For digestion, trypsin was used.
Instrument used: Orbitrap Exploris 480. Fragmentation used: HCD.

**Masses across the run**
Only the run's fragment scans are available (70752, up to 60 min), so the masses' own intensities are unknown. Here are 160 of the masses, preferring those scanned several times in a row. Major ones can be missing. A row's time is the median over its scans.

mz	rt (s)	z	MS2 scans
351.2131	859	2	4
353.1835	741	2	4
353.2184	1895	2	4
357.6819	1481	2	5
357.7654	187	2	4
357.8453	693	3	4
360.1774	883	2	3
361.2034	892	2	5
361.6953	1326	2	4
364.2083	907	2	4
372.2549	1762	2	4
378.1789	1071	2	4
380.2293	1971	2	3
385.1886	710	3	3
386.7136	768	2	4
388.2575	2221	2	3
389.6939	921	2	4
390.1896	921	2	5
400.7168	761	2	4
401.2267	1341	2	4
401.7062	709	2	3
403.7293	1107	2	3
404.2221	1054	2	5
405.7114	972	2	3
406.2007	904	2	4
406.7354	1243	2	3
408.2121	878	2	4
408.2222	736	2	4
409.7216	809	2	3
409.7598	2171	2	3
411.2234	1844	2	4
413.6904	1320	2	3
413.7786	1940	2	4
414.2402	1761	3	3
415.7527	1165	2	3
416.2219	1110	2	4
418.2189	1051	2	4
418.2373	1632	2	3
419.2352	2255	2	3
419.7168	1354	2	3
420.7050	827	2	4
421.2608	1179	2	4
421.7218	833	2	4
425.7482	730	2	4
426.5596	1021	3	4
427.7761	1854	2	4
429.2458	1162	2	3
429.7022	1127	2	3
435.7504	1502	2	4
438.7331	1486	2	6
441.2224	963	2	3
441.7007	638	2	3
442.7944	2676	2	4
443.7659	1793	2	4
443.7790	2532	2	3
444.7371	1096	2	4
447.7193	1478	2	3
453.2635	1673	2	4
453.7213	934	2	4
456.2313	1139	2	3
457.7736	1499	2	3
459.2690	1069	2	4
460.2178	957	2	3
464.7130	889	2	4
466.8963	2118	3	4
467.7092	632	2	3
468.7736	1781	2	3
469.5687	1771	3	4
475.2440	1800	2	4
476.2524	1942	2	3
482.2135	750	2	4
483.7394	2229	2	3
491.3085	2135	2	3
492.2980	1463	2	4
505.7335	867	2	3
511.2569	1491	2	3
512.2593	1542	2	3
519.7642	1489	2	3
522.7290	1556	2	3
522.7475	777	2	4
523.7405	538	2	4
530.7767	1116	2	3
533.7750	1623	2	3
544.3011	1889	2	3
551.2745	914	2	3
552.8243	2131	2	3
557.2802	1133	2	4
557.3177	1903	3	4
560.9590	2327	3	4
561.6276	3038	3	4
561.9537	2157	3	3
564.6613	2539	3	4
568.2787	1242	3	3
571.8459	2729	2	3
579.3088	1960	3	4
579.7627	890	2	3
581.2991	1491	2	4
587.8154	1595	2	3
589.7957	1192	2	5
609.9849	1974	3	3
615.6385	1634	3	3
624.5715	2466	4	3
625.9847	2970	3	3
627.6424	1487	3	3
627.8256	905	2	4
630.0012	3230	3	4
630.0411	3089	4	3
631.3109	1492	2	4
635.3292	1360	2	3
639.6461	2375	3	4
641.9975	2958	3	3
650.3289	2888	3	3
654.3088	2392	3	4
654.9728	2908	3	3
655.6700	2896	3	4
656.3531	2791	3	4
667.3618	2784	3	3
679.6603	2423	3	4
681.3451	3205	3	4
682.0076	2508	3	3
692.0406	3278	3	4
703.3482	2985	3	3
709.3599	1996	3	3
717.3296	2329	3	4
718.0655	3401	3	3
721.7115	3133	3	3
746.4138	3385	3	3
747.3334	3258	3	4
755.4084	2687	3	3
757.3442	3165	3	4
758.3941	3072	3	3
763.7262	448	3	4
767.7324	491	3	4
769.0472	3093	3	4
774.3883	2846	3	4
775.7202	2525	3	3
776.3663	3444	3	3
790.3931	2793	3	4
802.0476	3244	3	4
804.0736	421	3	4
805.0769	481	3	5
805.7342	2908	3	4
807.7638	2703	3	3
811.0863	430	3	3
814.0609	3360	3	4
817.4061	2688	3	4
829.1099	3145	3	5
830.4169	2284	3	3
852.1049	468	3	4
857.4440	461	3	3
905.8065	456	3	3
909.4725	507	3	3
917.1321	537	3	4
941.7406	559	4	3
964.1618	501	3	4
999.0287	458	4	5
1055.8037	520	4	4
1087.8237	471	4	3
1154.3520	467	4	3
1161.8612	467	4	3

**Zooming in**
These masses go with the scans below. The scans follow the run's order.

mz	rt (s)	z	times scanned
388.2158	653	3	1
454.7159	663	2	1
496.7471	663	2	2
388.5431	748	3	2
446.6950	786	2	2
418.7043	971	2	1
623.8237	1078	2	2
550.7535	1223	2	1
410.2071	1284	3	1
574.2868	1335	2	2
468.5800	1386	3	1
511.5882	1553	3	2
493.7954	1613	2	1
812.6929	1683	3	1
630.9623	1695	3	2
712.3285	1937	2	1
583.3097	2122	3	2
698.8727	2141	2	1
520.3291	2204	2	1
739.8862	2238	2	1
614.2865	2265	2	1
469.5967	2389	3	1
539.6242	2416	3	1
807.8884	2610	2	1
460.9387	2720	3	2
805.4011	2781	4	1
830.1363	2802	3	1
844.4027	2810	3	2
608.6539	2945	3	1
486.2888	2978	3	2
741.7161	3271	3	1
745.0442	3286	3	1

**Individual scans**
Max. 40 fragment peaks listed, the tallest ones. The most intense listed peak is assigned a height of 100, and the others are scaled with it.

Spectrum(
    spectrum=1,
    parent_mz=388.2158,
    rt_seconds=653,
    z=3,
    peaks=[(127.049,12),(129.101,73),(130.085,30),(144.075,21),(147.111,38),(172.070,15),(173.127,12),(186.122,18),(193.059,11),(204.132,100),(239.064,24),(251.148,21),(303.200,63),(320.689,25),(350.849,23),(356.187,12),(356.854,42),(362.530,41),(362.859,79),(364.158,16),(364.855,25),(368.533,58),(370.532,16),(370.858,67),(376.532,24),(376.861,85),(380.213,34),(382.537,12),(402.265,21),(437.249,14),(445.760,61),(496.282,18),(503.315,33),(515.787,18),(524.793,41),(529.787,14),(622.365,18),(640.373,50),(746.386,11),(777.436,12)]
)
Marked peaks: y1 = 147.111, y2 = 204.132, y3 = 303.200, y4 = 402.265, y5 = 503.315, y6 = 640.373, y6++ = 320.689, y7 = 777.436, y8++ = 445.760, y9++ = 496.282, y10++ = 524.793, b2 = 172.070, y1-H2O = 129.101, y1-NH3 = 130.085, y2-H2O = 186.122, y6-H2O = 622.365, y7-H2O++ = 380.213, y8-NH3++ = 437.249, y10-H2O++ = 515.787, a2 = 144.075, parent-NH3+++ = 382.537, internal LH = 251.148
Match: NGTLHHTVVGK
Probability correct: 99%
Close rivals: n/a

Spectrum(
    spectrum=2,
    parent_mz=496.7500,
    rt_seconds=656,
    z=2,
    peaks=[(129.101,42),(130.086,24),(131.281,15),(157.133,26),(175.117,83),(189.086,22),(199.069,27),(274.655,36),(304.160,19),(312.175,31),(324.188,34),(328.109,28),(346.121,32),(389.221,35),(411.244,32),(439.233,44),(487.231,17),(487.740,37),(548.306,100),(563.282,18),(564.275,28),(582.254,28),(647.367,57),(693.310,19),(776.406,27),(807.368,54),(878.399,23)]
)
Marked peaks: y1 = 175.117, y2 = 312.175, y3 = 411.244, y4 = 548.306, y4++ = 274.655, y5 = 647.367, y5++ = 324.188, y6 = 776.406, y7++ = 439.233, b3 = 346.121, b5 = 582.254, b2-H2O = 199.069, b3-H2O = 328.109, a2 = 189.086, parent-H2O++ = 487.740
Match: DTEVHVHR
Probability correct: 99%
Close rivals: n/a

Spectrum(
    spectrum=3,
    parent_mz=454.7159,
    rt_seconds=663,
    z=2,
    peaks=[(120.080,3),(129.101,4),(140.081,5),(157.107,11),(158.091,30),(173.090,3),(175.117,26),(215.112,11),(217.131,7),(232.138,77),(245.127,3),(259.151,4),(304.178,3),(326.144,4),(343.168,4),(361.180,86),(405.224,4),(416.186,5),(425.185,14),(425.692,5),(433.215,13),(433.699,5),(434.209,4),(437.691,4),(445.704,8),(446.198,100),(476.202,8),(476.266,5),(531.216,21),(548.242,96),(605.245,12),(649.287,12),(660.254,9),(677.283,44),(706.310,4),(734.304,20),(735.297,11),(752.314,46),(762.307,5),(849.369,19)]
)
Marked peaks: y1 = 175.117, y2 = 232.138, y3 = 361.180, y4 = 476.202, y5 = 605.245, y6 = 752.314, b3 = 433.215, b4 = 548.242, b5 = 677.283, b6 = 734.304, y1-H2O = 157.107, y1-NH3 = 158.091, y2-NH3 = 215.112, y3-H2O = 343.168, b3-NH3 = 416.186, b4-NH3 = 531.216, b5-NH3 = 660.254, a3 = 405.224, a5 = 649.287, a6 = 706.310, parent-H2O++ = 445.704, parent-NH3++ = 446.198, immonium F = 120.080
Match: RFEDEGR
Probability correct: 99%
Close rivals: n/a

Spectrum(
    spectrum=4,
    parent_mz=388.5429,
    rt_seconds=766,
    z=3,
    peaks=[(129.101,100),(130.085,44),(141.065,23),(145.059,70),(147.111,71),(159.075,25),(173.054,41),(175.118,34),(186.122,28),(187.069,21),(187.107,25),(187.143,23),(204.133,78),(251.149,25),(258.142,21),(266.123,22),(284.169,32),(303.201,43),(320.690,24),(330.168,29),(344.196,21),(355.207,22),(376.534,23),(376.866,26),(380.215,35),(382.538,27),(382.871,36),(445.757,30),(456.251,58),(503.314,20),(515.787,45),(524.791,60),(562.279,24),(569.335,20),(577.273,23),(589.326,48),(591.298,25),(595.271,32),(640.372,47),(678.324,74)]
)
Compared with scan 1, this peptide measures about 0.98 Da heavier. The peaks in common include scan 1's y1, y2, y3, y5, y6, y6++, y8++ and y10++. Moved by the same mass: scan 1's b2 to 173.054.
Marked peaks: y1 = 147.111, y2 = 204.133, y3 = 303.201, y5 = 503.314, y6 = 640.372, y6++ = 320.690, y8++ = 445.757, y10++ = 524.791, b2 = 173.054, y1-H2O = 129.101, y1-NH3 = 130.085, y2-H2O = 186.122, y2-NH3 = 187.107, y7-H2O++ = 380.215, y10-H2O++ = 515.787, a2 = 145.059, parent-H2O+++ = 382.538, internal GT-H2O = 141.065, internal GT = 159.075, internal LH = 251.149, parent-H2O+++ isotope = 382.871
Match: N(+0.98)GTLHHTVVGK
Probability correct: 99%
Close rivals: n/a

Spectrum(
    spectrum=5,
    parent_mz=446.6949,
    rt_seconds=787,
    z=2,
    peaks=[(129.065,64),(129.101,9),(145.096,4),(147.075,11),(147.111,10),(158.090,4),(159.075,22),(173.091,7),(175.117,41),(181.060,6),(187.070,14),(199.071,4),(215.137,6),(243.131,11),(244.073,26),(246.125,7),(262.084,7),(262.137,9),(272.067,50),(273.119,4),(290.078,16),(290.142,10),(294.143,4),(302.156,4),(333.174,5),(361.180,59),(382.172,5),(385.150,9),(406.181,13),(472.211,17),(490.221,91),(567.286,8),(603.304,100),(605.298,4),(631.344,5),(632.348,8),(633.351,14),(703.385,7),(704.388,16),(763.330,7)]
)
Marked peaks: y1 = 175.117, y2 = 290.142, y3 = 361.180, y4 = 490.221, y5 = 603.304, y5++ = 302.156, y6 = 763.330, y6++ = 382.172, b2 = 290.078, y1-NH3 = 158.090, y2-NH3 = 273.119, y4-H2O = 472.211, b2-H2O = 272.067, b3-H2O = 385.150, a2 = 262.084, internal AD-CO = 159.075, internal AD = 187.070, internal LE-CO = 215.137, internal LE = 243.131
Match: EC(+57.02)LEADR
Probability correct: 99%
Close rivals: n/a

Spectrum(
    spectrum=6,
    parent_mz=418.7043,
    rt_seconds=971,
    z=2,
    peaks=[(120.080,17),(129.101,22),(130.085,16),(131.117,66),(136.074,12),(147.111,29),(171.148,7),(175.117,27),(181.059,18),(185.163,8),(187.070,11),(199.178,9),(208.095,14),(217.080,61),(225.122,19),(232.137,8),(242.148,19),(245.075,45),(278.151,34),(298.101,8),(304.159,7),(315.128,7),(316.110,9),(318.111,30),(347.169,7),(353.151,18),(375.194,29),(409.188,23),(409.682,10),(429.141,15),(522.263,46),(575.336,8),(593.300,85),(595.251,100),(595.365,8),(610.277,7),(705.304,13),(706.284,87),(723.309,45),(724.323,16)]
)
Marked peaks: y1 = 147.111, y2 = 278.151, y3 = 409.188, y5 = 595.251, y6 = 723.309, b2 = 242.148, y1-H2O = 129.101, y1-NH3 = 130.085, y6-H2O = 705.304, y6-NH3 = 706.284, y6-H2O++ = 353.151, b2-NH3 = 225.122, internal QGE = 315.128, internal GEM = 318.111
Match: LQGEMMK
Probability correct: 85%
Close rivals: n/a

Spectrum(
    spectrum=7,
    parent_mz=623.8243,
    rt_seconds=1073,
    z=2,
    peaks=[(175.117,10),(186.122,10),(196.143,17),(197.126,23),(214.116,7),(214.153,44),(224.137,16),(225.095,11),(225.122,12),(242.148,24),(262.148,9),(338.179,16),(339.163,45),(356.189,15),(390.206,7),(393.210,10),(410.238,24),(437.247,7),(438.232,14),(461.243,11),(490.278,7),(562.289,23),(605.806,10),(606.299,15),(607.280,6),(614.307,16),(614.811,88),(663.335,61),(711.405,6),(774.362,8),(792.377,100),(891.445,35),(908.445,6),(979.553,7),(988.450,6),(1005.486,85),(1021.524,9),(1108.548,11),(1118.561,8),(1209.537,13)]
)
Marked peaks: y1 = 175.117, y2 = 262.148, y3 = 390.206, y4 = 461.243, y5 = 562.289, y6 = 663.335, y7 = 792.377, y8 = 891.445, y9 = 1005.486, y10 = 1118.561, b2 = 242.148, b3 = 356.189, y7-H2O = 774.362, b2-H2O = 224.137, b2-NH3 = 225.122, b3-H2O = 338.179, b3-NH3 = 339.163, b4-H2O = 437.247, b4-NH3 = 438.232, a2 = 214.153, parent-H2O++ = 614.811, internal NV-CO = 186.122, internal NV = 214.116
Match: QLNVETTAQSR
Probability correct: 99%
Close rivals: n/a

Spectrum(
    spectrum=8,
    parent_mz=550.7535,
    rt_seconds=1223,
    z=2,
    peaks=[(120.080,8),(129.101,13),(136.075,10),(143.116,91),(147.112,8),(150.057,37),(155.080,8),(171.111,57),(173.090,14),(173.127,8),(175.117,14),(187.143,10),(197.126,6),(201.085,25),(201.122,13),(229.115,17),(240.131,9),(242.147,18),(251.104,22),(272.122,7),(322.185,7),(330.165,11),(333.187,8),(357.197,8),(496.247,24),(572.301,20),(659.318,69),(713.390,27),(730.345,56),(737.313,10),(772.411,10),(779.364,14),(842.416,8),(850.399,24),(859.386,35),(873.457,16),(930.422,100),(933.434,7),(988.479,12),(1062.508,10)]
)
Marked peaks: y1 = 150.057, y2 = 251.104, b2 = 171.111, b8 = 779.364, b9 = 850.399, b10-H2O = 933.434, a2 = 143.116
Match: IGEVHDGAATM
Probability correct: 55%
Close rivals: LGEVHDGAATM 20%

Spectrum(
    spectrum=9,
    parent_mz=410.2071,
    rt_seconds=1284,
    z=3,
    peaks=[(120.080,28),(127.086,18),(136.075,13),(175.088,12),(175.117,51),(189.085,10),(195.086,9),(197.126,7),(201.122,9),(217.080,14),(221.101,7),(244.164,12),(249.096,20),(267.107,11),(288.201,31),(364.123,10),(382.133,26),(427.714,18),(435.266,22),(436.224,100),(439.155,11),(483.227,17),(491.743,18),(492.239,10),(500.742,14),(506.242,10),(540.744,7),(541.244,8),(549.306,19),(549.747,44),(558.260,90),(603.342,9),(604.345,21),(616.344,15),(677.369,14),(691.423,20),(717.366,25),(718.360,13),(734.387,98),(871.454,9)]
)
Marked peaks: y1 = 175.117, y2 = 288.201, y3 = 435.266, y4 = 549.306, y5 = 677.369, y6 = 734.387, y7 = 871.454, y7++ = 436.224, y8++ = 500.742, y9++ = 558.260, y6-NH3 = 717.366, y7-NH3++ = 427.714, y8-H2O++ = 491.743, y8-NH3++ = 492.239, y9-NH3++ = 549.747, a2 = 201.122, internal HG = 195.086, internal EH-H2O = 249.096, internal EH = 267.107, internal DEH-H2O = 364.123, internal DEH = 382.133, internal DEHG = 439.155, immonium F = 120.080
Match: LDEHGQNFIR
Probability correct: 99%
Close rivals: n/a

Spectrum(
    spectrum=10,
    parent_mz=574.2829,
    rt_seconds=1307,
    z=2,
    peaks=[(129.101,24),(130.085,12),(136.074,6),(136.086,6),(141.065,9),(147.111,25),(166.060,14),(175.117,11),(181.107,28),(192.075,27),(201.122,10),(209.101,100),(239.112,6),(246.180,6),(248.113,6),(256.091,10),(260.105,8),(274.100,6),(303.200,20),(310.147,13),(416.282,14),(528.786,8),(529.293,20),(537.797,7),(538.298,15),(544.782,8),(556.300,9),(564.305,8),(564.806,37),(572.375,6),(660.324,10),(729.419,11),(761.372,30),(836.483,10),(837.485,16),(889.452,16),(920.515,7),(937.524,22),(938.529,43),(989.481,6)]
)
Marked peaks: y1 = 175.117, y5 = 660.324, y6 = 761.372, y8 = 989.481, b3 = 274.100, b2-H2O = 141.065, b3-H2O = 256.091
Match: GTDLTDEQIR
Probability correct: 90%
Close rivals: n/a

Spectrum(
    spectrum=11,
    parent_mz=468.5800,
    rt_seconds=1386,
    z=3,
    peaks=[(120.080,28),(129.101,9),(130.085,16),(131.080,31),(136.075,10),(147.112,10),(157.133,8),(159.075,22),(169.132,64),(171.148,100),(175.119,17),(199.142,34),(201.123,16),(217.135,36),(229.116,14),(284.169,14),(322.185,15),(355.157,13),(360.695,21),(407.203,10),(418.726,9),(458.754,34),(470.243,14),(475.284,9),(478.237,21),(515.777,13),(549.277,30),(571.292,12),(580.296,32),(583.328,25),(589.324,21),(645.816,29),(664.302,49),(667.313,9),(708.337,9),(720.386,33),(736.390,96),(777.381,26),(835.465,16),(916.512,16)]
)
Marked peaks: y1 = 175.119, y4 = 470.243, y5 = 583.328, y6 = 720.386, y6++ = 360.695, y8 = 916.512, y8++ = 458.754, y9++ = 515.777, y10++ = 580.296, y11++ = 645.816, y10-H2O++ = 571.292, b6-NH3 = 667.313, a2 = 217.135, internal HLA = 322.185
Match: LMENPVHLASHR
Probability correct: 99%
Close rivals: n/a

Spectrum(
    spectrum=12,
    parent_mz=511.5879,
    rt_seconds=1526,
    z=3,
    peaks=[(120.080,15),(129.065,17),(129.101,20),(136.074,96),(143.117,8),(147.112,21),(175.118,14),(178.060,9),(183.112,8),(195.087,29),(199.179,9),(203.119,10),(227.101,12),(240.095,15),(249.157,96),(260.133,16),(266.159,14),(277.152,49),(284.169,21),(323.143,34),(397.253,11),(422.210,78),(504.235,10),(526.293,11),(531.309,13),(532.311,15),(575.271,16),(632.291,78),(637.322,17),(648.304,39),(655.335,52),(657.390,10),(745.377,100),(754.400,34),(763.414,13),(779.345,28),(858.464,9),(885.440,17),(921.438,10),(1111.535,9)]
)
Marked peaks: y1 = 147.112, y2 = 284.169, y3 = 397.253, y4 = 526.293, y5 = 655.335, y6 = 754.400, y7 = 885.440, y9 = 1111.535, b2 = 195.087, b3 = 323.143, b4 = 422.210, b5++ = 260.133, b6 = 648.304, b7 = 779.345, b9++ = 504.235, y1-H2O = 129.101, y2-H2O = 266.159, y5-H2O = 637.322
Match: GHQVPEMVEELHK
Probability correct: 99%
Close rivals: n/a

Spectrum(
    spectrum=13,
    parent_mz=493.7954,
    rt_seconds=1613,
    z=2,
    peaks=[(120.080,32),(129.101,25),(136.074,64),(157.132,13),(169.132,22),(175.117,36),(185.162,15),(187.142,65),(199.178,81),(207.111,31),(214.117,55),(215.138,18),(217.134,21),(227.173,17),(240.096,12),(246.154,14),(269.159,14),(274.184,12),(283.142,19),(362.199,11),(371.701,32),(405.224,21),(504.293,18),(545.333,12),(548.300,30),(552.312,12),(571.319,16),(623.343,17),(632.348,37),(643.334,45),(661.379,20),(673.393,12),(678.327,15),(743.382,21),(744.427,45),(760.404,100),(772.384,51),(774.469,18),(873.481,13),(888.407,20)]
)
Marked peaks: y1 = 175.117, y2 = 274.184, y3 = 405.224, y4 = 504.293, y5 = 632.348, y6 = 760.404, y7 = 873.481, b2 = 227.173, y6-NH3 = 743.382, a2 = 199.178
Match: LIQQVMVR
Probability correct: 99%
Close rivals: n/a

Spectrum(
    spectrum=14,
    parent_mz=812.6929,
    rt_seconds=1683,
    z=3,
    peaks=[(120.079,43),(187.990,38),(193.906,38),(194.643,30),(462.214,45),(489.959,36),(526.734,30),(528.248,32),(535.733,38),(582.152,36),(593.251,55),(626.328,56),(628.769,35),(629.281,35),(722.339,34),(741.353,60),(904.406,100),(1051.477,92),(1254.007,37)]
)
Marked peaks: y6 = 626.328, y7 = 741.353, y8 = 904.406, y9 = 1051.477, b10++ = 535.733, b11++ = 593.251, b12++ = 628.769, b9-H2O++ = 462.214, b10-H2O++ = 526.734, immonium F = 120.079
Match: RPPDSDVSSEDAEFYDGDHGLK
Probability correct: 90%
Close rivals: n/a

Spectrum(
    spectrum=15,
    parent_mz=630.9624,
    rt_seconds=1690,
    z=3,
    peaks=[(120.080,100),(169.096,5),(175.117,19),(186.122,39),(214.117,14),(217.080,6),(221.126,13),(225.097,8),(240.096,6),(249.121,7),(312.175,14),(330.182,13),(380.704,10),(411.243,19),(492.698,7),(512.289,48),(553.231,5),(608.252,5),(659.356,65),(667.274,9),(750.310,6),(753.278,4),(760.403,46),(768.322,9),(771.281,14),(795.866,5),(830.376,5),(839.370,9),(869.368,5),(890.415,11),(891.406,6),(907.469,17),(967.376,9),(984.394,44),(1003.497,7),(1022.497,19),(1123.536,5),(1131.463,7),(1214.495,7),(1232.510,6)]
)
Marked peaks: y1 = 175.117, y2 = 312.175, y3 = 411.243, y4 = 512.289, y5 = 659.356, y5++ = 330.182, y6 = 760.403, y6++ = 380.704, y7 = 907.469, y8 = 1022.497, y9 = 1123.536, y13++ = 795.866, y14++ = 839.370, b2 = 214.117, b5 = 553.231, b6 = 667.274, b7 = 768.322, b8 = 869.368, b9 = 984.394, b9++ = 492.698, b10 = 1131.463, b11 = 1232.510, y14-H2O++ = 830.376, b7-H2O = 750.310, b9-NH3 = 967.376, b11-H2O = 1214.495, a2 = 186.122, internal TD = 217.080, internal FT-CO = 221.126, internal SH = 225.097, internal FT = 249.121, immonium F = 120.080
Match: NVSHDNTTDFTFTVHR
Probability correct: 99%
Close rivals: n/a

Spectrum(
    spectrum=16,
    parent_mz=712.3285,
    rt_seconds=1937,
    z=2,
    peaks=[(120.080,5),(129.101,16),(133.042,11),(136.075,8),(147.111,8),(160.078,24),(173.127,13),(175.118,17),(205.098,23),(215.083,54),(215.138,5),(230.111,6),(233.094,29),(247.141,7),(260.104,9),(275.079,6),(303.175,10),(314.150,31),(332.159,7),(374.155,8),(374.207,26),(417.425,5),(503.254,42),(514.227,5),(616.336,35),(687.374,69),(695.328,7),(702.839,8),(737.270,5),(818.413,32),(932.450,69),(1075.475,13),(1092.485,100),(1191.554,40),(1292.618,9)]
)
Marked peaks: y1 = 175.118, y3 = 303.175, y5 = 503.254, y6 = 616.336, y7 = 687.374, y8 = 818.413, y9 = 932.450, y10 = 1092.485, y11 = 1191.554, b2 = 233.094, b3 = 332.159, b6 = 737.270, b2-H2O = 215.083, b3-H2O = 314.150, a2 = 205.098, internal VC(+57.02) = 260.104, internal C(+57.02)N = 275.079, immonium C(cam) = 133.042
Match: MTVC(+57.02)NMAIEAGAR
Probability correct: 99%
Close rivals: n/a

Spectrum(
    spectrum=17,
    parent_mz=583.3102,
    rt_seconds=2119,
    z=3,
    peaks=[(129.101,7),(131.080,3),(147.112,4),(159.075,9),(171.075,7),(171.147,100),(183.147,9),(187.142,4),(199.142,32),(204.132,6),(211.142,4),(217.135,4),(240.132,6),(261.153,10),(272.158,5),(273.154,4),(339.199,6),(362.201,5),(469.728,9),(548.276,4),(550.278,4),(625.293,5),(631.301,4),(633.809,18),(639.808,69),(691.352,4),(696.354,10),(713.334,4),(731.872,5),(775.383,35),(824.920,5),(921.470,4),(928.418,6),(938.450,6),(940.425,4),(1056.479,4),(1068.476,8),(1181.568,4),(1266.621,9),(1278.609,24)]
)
Marked peaks: y9 = 940.425, y11 = 1068.476, y12 = 1181.568, b3 = 339.199
Match: QPLIIIAGADYGQGSSR via the M+2 peak
Probability correct: 35%
Close rivals: n/a

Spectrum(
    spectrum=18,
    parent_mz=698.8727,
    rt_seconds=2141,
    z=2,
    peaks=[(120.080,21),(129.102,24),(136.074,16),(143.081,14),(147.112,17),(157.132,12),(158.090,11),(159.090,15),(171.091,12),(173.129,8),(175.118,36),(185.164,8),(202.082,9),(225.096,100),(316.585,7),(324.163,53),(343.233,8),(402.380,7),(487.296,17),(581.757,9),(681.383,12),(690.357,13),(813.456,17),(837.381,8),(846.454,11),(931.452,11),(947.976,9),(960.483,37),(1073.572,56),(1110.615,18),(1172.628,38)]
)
Marked peaks: y1 = 175.118, y5 = 487.296, y8 = 846.454, y9 = 960.483, y10 = 1073.572, y11 = 1172.628, b2 = 225.096, b3 = 324.163, y1-NH3 = 158.090, parent-NH3++ = 690.357, internal AA = 143.081
Match: SHVINMLDGAALR
Probability correct: 99%
Close rivals: n/a

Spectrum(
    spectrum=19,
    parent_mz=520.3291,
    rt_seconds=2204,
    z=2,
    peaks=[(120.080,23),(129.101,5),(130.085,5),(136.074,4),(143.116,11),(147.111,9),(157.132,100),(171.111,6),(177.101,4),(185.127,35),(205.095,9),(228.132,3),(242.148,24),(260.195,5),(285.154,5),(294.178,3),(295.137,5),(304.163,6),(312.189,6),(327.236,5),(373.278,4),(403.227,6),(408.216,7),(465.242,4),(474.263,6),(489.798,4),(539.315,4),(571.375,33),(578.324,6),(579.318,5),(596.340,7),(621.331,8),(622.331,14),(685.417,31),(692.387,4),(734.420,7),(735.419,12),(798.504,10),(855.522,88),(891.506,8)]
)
Marked peaks: y1 = 147.111, y2 = 260.195, y3 = 373.278, y5 = 571.375, y6 = 685.417, y7 = 798.504, y8 = 855.522, b2 = 185.127, b3 = 242.148, y1-H2O = 129.101, y1-NH3 = 130.085, a2 = 157.132, internal LG-CO = 143.116, internal LG = 171.111, internal LN = 228.132, internal GLN = 285.154, internal PTI-H2O = 294.178, internal PTI = 312.189
Match: ALGLNPTIIK
Probability correct: 99%
Close rivals: n/a

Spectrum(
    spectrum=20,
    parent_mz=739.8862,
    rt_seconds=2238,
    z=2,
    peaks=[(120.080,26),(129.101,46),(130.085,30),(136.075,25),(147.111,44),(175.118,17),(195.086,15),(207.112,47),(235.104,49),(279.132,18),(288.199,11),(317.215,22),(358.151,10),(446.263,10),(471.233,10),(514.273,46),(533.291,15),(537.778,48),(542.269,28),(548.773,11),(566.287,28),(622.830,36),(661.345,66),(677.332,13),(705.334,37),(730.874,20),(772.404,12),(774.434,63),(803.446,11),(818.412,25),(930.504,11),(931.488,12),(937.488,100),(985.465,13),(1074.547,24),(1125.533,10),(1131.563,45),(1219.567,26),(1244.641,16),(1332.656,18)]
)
Marked peaks: y1 = 147.111, y3 = 317.215, y4 = 446.263, y5 = 533.291, y7 = 661.345, y8 = 774.434, y9 = 937.488, y10 = 1074.547, y10++ = 537.778, y11 = 1131.563, y11++ = 566.287, y12 = 1244.641, y12++ = 622.830, b2 = 235.104, b5 = 542.269, b6 = 705.334, b7 = 818.412, b12 = 1219.567, b13 = 1332.656, y1-H2O = 129.101, y1-NH3 = 130.085, a2 = 207.112, a5 = 514.273, a6 = 677.332, parent-H2O++ = 730.874, internal GH = 195.086, internal LGHY = 471.233, immonium F = 120.080, immonium Y = 136.075
Match: SFLGHYIGASEGLK
Probability correct: 99%
Close rivals: n/a

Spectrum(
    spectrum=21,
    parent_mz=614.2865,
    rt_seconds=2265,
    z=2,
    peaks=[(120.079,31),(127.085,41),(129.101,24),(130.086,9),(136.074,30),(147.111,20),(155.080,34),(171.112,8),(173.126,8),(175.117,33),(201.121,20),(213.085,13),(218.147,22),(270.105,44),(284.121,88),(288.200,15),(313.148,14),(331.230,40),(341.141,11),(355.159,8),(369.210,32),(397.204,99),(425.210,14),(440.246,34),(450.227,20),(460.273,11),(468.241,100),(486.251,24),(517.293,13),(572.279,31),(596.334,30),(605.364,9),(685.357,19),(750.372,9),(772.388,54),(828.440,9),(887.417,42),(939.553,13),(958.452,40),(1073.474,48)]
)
Marked peaks: y1 = 175.117, y3 = 425.210, y4 = 572.279, y5 = 685.357, y6 = 772.388, y7 = 887.417, y8 = 958.452, y9 = 1073.474, b2 = 155.080, b3 = 270.105, b4 = 341.141, a2 = 127.085, a4 = 313.148, internal SL-CO = 173.126, internal SL = 201.121, internal PD = 213.085, internal PDA = 284.121, immonium F = 120.079, immonium Y = 136.074
Match: GPDADSLFSYR
Probability correct: 99%
Close rivals: n/a

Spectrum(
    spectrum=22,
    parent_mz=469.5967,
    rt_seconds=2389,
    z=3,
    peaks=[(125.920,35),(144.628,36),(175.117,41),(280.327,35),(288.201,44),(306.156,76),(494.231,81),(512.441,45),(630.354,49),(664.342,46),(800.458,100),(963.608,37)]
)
Marked peaks: y1 = 175.117, y2 = 288.201, y5 = 630.354, y7 = 800.458, b4 = 494.231, b6 = 664.342
Match: HENIIGINDIIR
Probability correct: 95%
Close rivals: n/a

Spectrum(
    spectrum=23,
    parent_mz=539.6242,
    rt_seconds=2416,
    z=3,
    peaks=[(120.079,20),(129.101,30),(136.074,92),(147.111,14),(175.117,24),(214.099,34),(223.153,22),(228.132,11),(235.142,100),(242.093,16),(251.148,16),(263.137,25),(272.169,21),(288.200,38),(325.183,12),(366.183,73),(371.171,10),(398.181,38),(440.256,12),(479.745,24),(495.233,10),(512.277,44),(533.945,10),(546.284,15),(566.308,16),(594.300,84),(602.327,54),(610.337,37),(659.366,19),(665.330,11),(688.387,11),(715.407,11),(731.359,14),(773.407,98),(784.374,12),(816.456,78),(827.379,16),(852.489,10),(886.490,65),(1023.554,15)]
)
Marked peaks: none
Match: no reliable match

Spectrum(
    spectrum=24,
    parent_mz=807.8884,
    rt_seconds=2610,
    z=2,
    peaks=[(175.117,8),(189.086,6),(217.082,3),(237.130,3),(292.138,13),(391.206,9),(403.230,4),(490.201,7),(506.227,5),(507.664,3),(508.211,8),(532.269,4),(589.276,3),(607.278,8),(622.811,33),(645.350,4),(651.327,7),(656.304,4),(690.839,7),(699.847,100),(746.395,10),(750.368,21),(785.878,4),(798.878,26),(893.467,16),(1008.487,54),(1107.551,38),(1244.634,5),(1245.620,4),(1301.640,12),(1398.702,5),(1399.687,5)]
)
Marked peaks: y1 = 175.117, y3 = 403.230, y4 = 532.269, y5 = 645.350, y6 = 746.395, y7 = 893.467, y8 = 1008.487, y9 = 1107.551, y10 = 1244.634, y10++ = 622.811, y11 = 1301.640, y11++ = 651.327, y12 = 1398.702, y12++ = 699.847, y13++ = 750.368, b2 = 217.082, b5 = 508.211, b6 = 607.278, b12++ = 656.304, y12-H2O++ = 690.839, b5-H2O = 490.201, b6-H2O = 589.276, a2 = 189.086, parent-H2O++ = 798.878, internal HV = 237.130, internal PGH = 292.138, internal PGHV = 391.206
Match: DTPGHVDFTIEVER
Probability correct: 90%
Close rivals: DTPGHVDFTLEVER 5%

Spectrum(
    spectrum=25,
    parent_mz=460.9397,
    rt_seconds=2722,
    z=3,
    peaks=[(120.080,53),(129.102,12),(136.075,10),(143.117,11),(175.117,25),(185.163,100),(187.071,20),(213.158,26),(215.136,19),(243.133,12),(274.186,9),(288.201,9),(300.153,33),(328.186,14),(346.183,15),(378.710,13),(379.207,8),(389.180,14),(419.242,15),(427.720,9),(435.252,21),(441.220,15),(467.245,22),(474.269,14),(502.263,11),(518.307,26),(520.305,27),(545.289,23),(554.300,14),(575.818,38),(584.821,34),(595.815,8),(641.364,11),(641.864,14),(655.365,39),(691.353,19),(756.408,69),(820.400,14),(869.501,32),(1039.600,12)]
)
Marked peaks: y1 = 175.117, y2 = 288.201, y3 = 419.242, y4 = 518.307, y5 = 655.365, y5++ = 328.186, y6 = 756.408, y6++ = 378.710, y7 = 869.501, y7++ = 435.252, y9 = 1039.600, y9++ = 520.305, y10++ = 584.821, y11++ = 641.364, b2 = 213.158, y10-H2O++ = 575.818, a2 = 185.163, internal EG = 187.071, internal LT = 215.136, internal LE = 243.133, internal LEG = 300.153, y11++ isotope = 641.864
Match: VLEGLLTHVMIR
Probability correct: 99%
Close rivals: n/a

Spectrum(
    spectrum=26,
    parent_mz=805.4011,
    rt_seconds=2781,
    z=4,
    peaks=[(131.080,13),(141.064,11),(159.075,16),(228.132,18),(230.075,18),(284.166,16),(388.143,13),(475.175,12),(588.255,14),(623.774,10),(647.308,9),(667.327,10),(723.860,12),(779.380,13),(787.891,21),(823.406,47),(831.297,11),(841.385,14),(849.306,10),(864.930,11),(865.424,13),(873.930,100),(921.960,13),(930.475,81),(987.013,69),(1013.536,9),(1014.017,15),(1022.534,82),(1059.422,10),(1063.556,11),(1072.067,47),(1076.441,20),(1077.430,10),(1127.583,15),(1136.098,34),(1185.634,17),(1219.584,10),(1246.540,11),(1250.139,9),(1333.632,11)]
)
Marked peaks: y2 = 284.166, y5 = 647.308, y7 = 841.385, y10 = 1219.584, y11 = 1333.632, y11++ = 667.327, y12++ = 723.860, y13++ = 787.891, y14++ = 823.406, y15++ = 873.930, y16++ = 930.475, y17++ = 987.013, y18++ = 1022.534, y19++ = 1072.067, y20++ = 1136.098, y21++ = 1185.634, b2 = 159.075, b4 = 388.143, b5 = 475.175, b9 = 849.306, b11 = 1076.441, b13 = 1246.540, y13-NH3++ = 779.380, y15-H2O++ = 864.930, y15-NH3++ = 865.424, y16-NH3++ = 921.960, y18-H2O++ = 1013.536, y18-NH3++ = 1014.017, y19-NH3++ = 1063.556, y20-NH3++ = 1127.583, b2-H2O = 141.064, b9-H2O = 831.297, b11-NH3 = 1059.422, a2 = 131.080, internal VQ = 228.132, internal ND = 230.075
Match: GTNDSGSSE(+14.02)VQVALLTAQINHLQGHFSEHK
Probability correct: 75%
Close rivals: n/a

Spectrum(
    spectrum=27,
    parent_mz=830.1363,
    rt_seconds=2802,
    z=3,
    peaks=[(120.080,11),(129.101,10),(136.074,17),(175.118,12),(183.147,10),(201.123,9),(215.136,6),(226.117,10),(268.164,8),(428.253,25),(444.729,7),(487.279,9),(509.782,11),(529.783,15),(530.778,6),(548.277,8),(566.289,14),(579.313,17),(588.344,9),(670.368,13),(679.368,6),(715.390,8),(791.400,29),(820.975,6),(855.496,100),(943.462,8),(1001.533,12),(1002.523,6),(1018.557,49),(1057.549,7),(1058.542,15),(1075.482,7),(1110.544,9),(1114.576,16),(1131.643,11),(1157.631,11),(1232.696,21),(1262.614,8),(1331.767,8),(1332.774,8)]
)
Marked peaks: y1 = 175.118, y6 = 588.344, y9 = 855.496, y9++ = 428.253, y10 = 1018.557, y10++ = 509.782, y11 = 1131.643, y12 = 1232.696, y13 = 1331.767, b5 = 566.289, b7 = 791.400, b8++ = 444.729, b9 = 1001.533, b10 = 1058.542, b10++ = 529.783, b11 = 1157.631, b11++ = 579.313, b13++ = 679.368, b5-H2O = 548.277, b13-H2O++ = 670.368, internal VT = 201.123, internal IT = 215.136, internal PQ = 226.117, internal PIG = 268.164, immonium Y = 136.074, y13 isotope = 1332.774
Match: VHDITPQPIGVVTIYPGISGAVVR
Probability correct: 99%
Close rivals: n/a

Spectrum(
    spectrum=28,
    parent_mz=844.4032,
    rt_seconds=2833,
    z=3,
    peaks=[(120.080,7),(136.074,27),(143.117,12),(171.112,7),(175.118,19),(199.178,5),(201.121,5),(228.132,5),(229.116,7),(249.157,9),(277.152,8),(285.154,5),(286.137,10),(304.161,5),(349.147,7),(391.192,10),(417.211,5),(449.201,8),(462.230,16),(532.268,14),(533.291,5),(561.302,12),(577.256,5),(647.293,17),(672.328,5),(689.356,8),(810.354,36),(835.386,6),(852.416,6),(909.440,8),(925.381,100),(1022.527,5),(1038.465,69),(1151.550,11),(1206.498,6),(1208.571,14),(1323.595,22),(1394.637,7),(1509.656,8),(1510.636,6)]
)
Marked peaks: y1 = 175.118, y2 = 304.161, y4 = 532.268, y5 = 647.293, y6 = 810.354, y7 = 925.381, y8 = 1038.465, y9 = 1151.550, y12 = 1394.637, y13 = 1509.656, b2 = 277.152, b3 = 391.192, b4 = 462.230, b5 = 561.302, b6 = 689.356, b7 = 852.416, b8 = 909.440, b9 = 1022.527, b11 = 1208.571, b12 = 1323.595, b6-NH3 = 672.328, b7-NH3 = 835.386, a2 = 249.157, internal AV-CO = 143.117, internal AV = 171.112, internal ID-CO = 201.121, internal VQ = 228.132, internal ID = 229.116, internal NAV = 285.154, internal GID = 286.137, internal YNA = 349.147, internal YGID = 449.201, immonium Y = 136.074
Match: LYNAVQYGIDAN(+0.98)GLIDYDEVER
Probability correct: 99%
Close rivals: n/a

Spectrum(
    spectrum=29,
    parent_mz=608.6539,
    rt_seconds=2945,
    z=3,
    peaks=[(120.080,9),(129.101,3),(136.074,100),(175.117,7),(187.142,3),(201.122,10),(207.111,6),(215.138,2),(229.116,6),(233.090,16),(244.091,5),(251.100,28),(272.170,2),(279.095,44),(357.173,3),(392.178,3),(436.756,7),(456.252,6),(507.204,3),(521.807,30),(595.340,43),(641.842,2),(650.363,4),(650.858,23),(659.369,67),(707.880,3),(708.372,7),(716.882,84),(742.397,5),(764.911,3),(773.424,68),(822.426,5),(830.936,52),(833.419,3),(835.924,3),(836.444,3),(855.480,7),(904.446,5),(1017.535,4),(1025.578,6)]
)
Marked peaks: y1 = 175.117, y2 = 272.170, y4 = 456.252, y7++ = 436.756, y9++ = 521.807, y10++ = 595.340, y11++ = 659.369, y12++ = 716.882, y13++ = 773.424, y14++ = 830.936, b2 = 279.095, b3 = 392.178, b4 = 507.204, y6-NH3 = 742.397, y7-NH3 = 855.480, y9-NH3 = 1025.578, y11-H2O++ = 650.363, y11-NH3++ = 650.858, y12-H2O++ = 707.880, y12-NH3++ = 708.372, y13-NH3++ = 764.911, y14-NH3++ = 822.426, a2 = 251.100, internal DL-CO = 201.122, internal DL = 229.116, internal DQ = 244.091, internal LDQ = 357.173, immonium F = 120.080, immonium Y = 136.074
Match: YDLDQFGIIFRPSPR
Probability correct: 99%
Close rivals: n/a

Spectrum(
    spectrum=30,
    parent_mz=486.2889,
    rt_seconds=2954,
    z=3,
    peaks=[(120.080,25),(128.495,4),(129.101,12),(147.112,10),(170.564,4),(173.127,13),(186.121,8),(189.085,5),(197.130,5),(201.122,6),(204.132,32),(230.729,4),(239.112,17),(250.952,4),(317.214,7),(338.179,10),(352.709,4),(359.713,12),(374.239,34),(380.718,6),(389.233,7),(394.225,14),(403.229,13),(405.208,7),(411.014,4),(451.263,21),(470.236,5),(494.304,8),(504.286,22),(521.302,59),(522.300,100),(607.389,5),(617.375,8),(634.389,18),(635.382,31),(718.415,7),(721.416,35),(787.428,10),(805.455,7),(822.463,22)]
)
Marked peaks: y1 = 147.112, y2 = 204.132, y3 = 317.214, y4 = 374.239, y5 = 521.302, y6 = 634.389, y7 = 721.416, y8 = 822.463, b2 = 239.112, b3 = 338.179, b4 = 451.263, b5 = 522.300, b6 = 635.382, y1-H2O = 129.101, y2-H2O = 186.121, b5-H2O = 504.286, b6-H2O = 617.375, b7-H2O = 718.415, b7-H2O++ = 359.713, b8-H2O = 805.455, b8-H2O++ = 403.229, a5 = 494.304, a6 = 607.389, internal TV-CO = 173.127, internal TS = 189.085, internal TV = 201.122, internal SIFG = 405.208, immonium F = 120.080
Match: HTVIALTSIFGIGK
Probability correct: 99%
Close rivals: n/a

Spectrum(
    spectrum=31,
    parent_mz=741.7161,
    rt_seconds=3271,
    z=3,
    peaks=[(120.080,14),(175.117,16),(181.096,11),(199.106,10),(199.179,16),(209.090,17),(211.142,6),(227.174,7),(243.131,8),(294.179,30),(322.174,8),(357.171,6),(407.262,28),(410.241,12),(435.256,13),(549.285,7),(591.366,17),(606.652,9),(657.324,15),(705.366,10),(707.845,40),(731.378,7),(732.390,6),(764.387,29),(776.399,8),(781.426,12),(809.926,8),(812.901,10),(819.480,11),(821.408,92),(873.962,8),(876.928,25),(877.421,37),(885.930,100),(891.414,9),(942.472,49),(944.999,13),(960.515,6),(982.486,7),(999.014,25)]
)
Marked peaks: y1 = 175.117, y4 = 591.366, y6 = 819.480, y6++ = 410.241, y8++ = 549.285, y10++ = 657.324, y11++ = 707.845, y12++ = 764.387, y13++ = 821.408, y14++ = 885.930, y15++ = 942.472, y16++ = 999.014, y13-NH3++ = 812.901, y14-H2O++ = 876.928, y14-NH3++ = 877.421, b2-H2O = 209.090, b3-H2O = 322.174, b4-H2O = 435.256, a2 = 199.106, internal LL-CO = 199.179, internal PL = 211.142, internal LL = 227.174, internal LE = 243.131, internal LEN = 357.171, immonium F = 120.080
Match: EPLLENLTSEYDLDLFRR
Probability correct: 99%
Close rivals: n/a

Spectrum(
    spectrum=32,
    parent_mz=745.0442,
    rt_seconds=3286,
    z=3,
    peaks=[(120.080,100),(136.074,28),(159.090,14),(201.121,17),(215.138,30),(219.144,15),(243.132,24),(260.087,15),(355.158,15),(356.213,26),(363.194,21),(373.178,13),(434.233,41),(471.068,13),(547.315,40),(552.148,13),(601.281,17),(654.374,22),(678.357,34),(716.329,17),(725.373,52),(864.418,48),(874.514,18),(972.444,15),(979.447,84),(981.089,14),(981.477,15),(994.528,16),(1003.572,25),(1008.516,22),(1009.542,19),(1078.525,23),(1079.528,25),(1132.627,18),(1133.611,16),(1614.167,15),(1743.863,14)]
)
Marked peaks: y3 = 363.194, y4 = 434.233, y5 = 547.315, y6 = 678.357, y8 = 864.418, y9 = 979.447, y10 = 1078.525, b2 = 243.132, b3 = 356.213, b6 = 654.374, b10 = 1008.516, a2 = 215.138, internal APAD = 355.158, immonium F = 120.080, y10 isotope = 1079.528
Match: LELLNAPADAFVDGEMIASTR
Probability correct: 99%
Close rivals: n/a

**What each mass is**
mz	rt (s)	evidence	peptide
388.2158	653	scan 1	NGTLHHTVVGK
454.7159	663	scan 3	RFEDEGR
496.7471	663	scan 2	DTEVHVHR
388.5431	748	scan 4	N(+0.98)GTLHHTVVGK
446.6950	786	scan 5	EC(+57.02)LEADR
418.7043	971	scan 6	LQGEMMK
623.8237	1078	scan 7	QLNVETTAQSR
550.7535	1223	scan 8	IGEVHDGAATM (uncertain)
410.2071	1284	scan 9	LDEHGQNFIR
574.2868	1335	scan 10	GTDLTDEQIR
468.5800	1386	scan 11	LMENPVHLASHR
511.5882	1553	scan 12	GHQVPEMVEELHK
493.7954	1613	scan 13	LIQQVMVR
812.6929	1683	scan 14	RPPDSDVSSEDAEFYDGDHGLK
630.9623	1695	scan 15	NVSHDNTTDFTFTVHR
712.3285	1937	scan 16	MTVC(+57.02)NMAIEAGAR
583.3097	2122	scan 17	QPLIIIAGADYGQGSSR via the M+2 peak (only a guess)
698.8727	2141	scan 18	SHVINMLDGAALR
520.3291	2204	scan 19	ALGLNPTIIK
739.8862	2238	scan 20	SFLGHYIGASEGLK
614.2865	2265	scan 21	GPDADSLFSYR
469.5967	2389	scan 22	HENIIGINDIIR
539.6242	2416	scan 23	unassigned
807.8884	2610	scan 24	DTPGHVDFTIEVER
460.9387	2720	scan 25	VLEGLLTHVMIR
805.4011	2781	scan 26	GTNDSGSSE(+14.02)VQVALLTAQINHLQGHFSEHK (uncertain)
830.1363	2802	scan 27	VHDITPQPIGVVTIYPGISGAVVR
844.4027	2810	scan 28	LYNAVQYGIDAN(+0.98)GLIDYDEVER
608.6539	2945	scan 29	YDLDQFGIIFRPSPR
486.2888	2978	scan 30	HTVIALTSIFGIGK
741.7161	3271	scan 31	EPLLENLTSEYDLDLFRR
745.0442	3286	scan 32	LELLNAPADAFVDGEMIASTR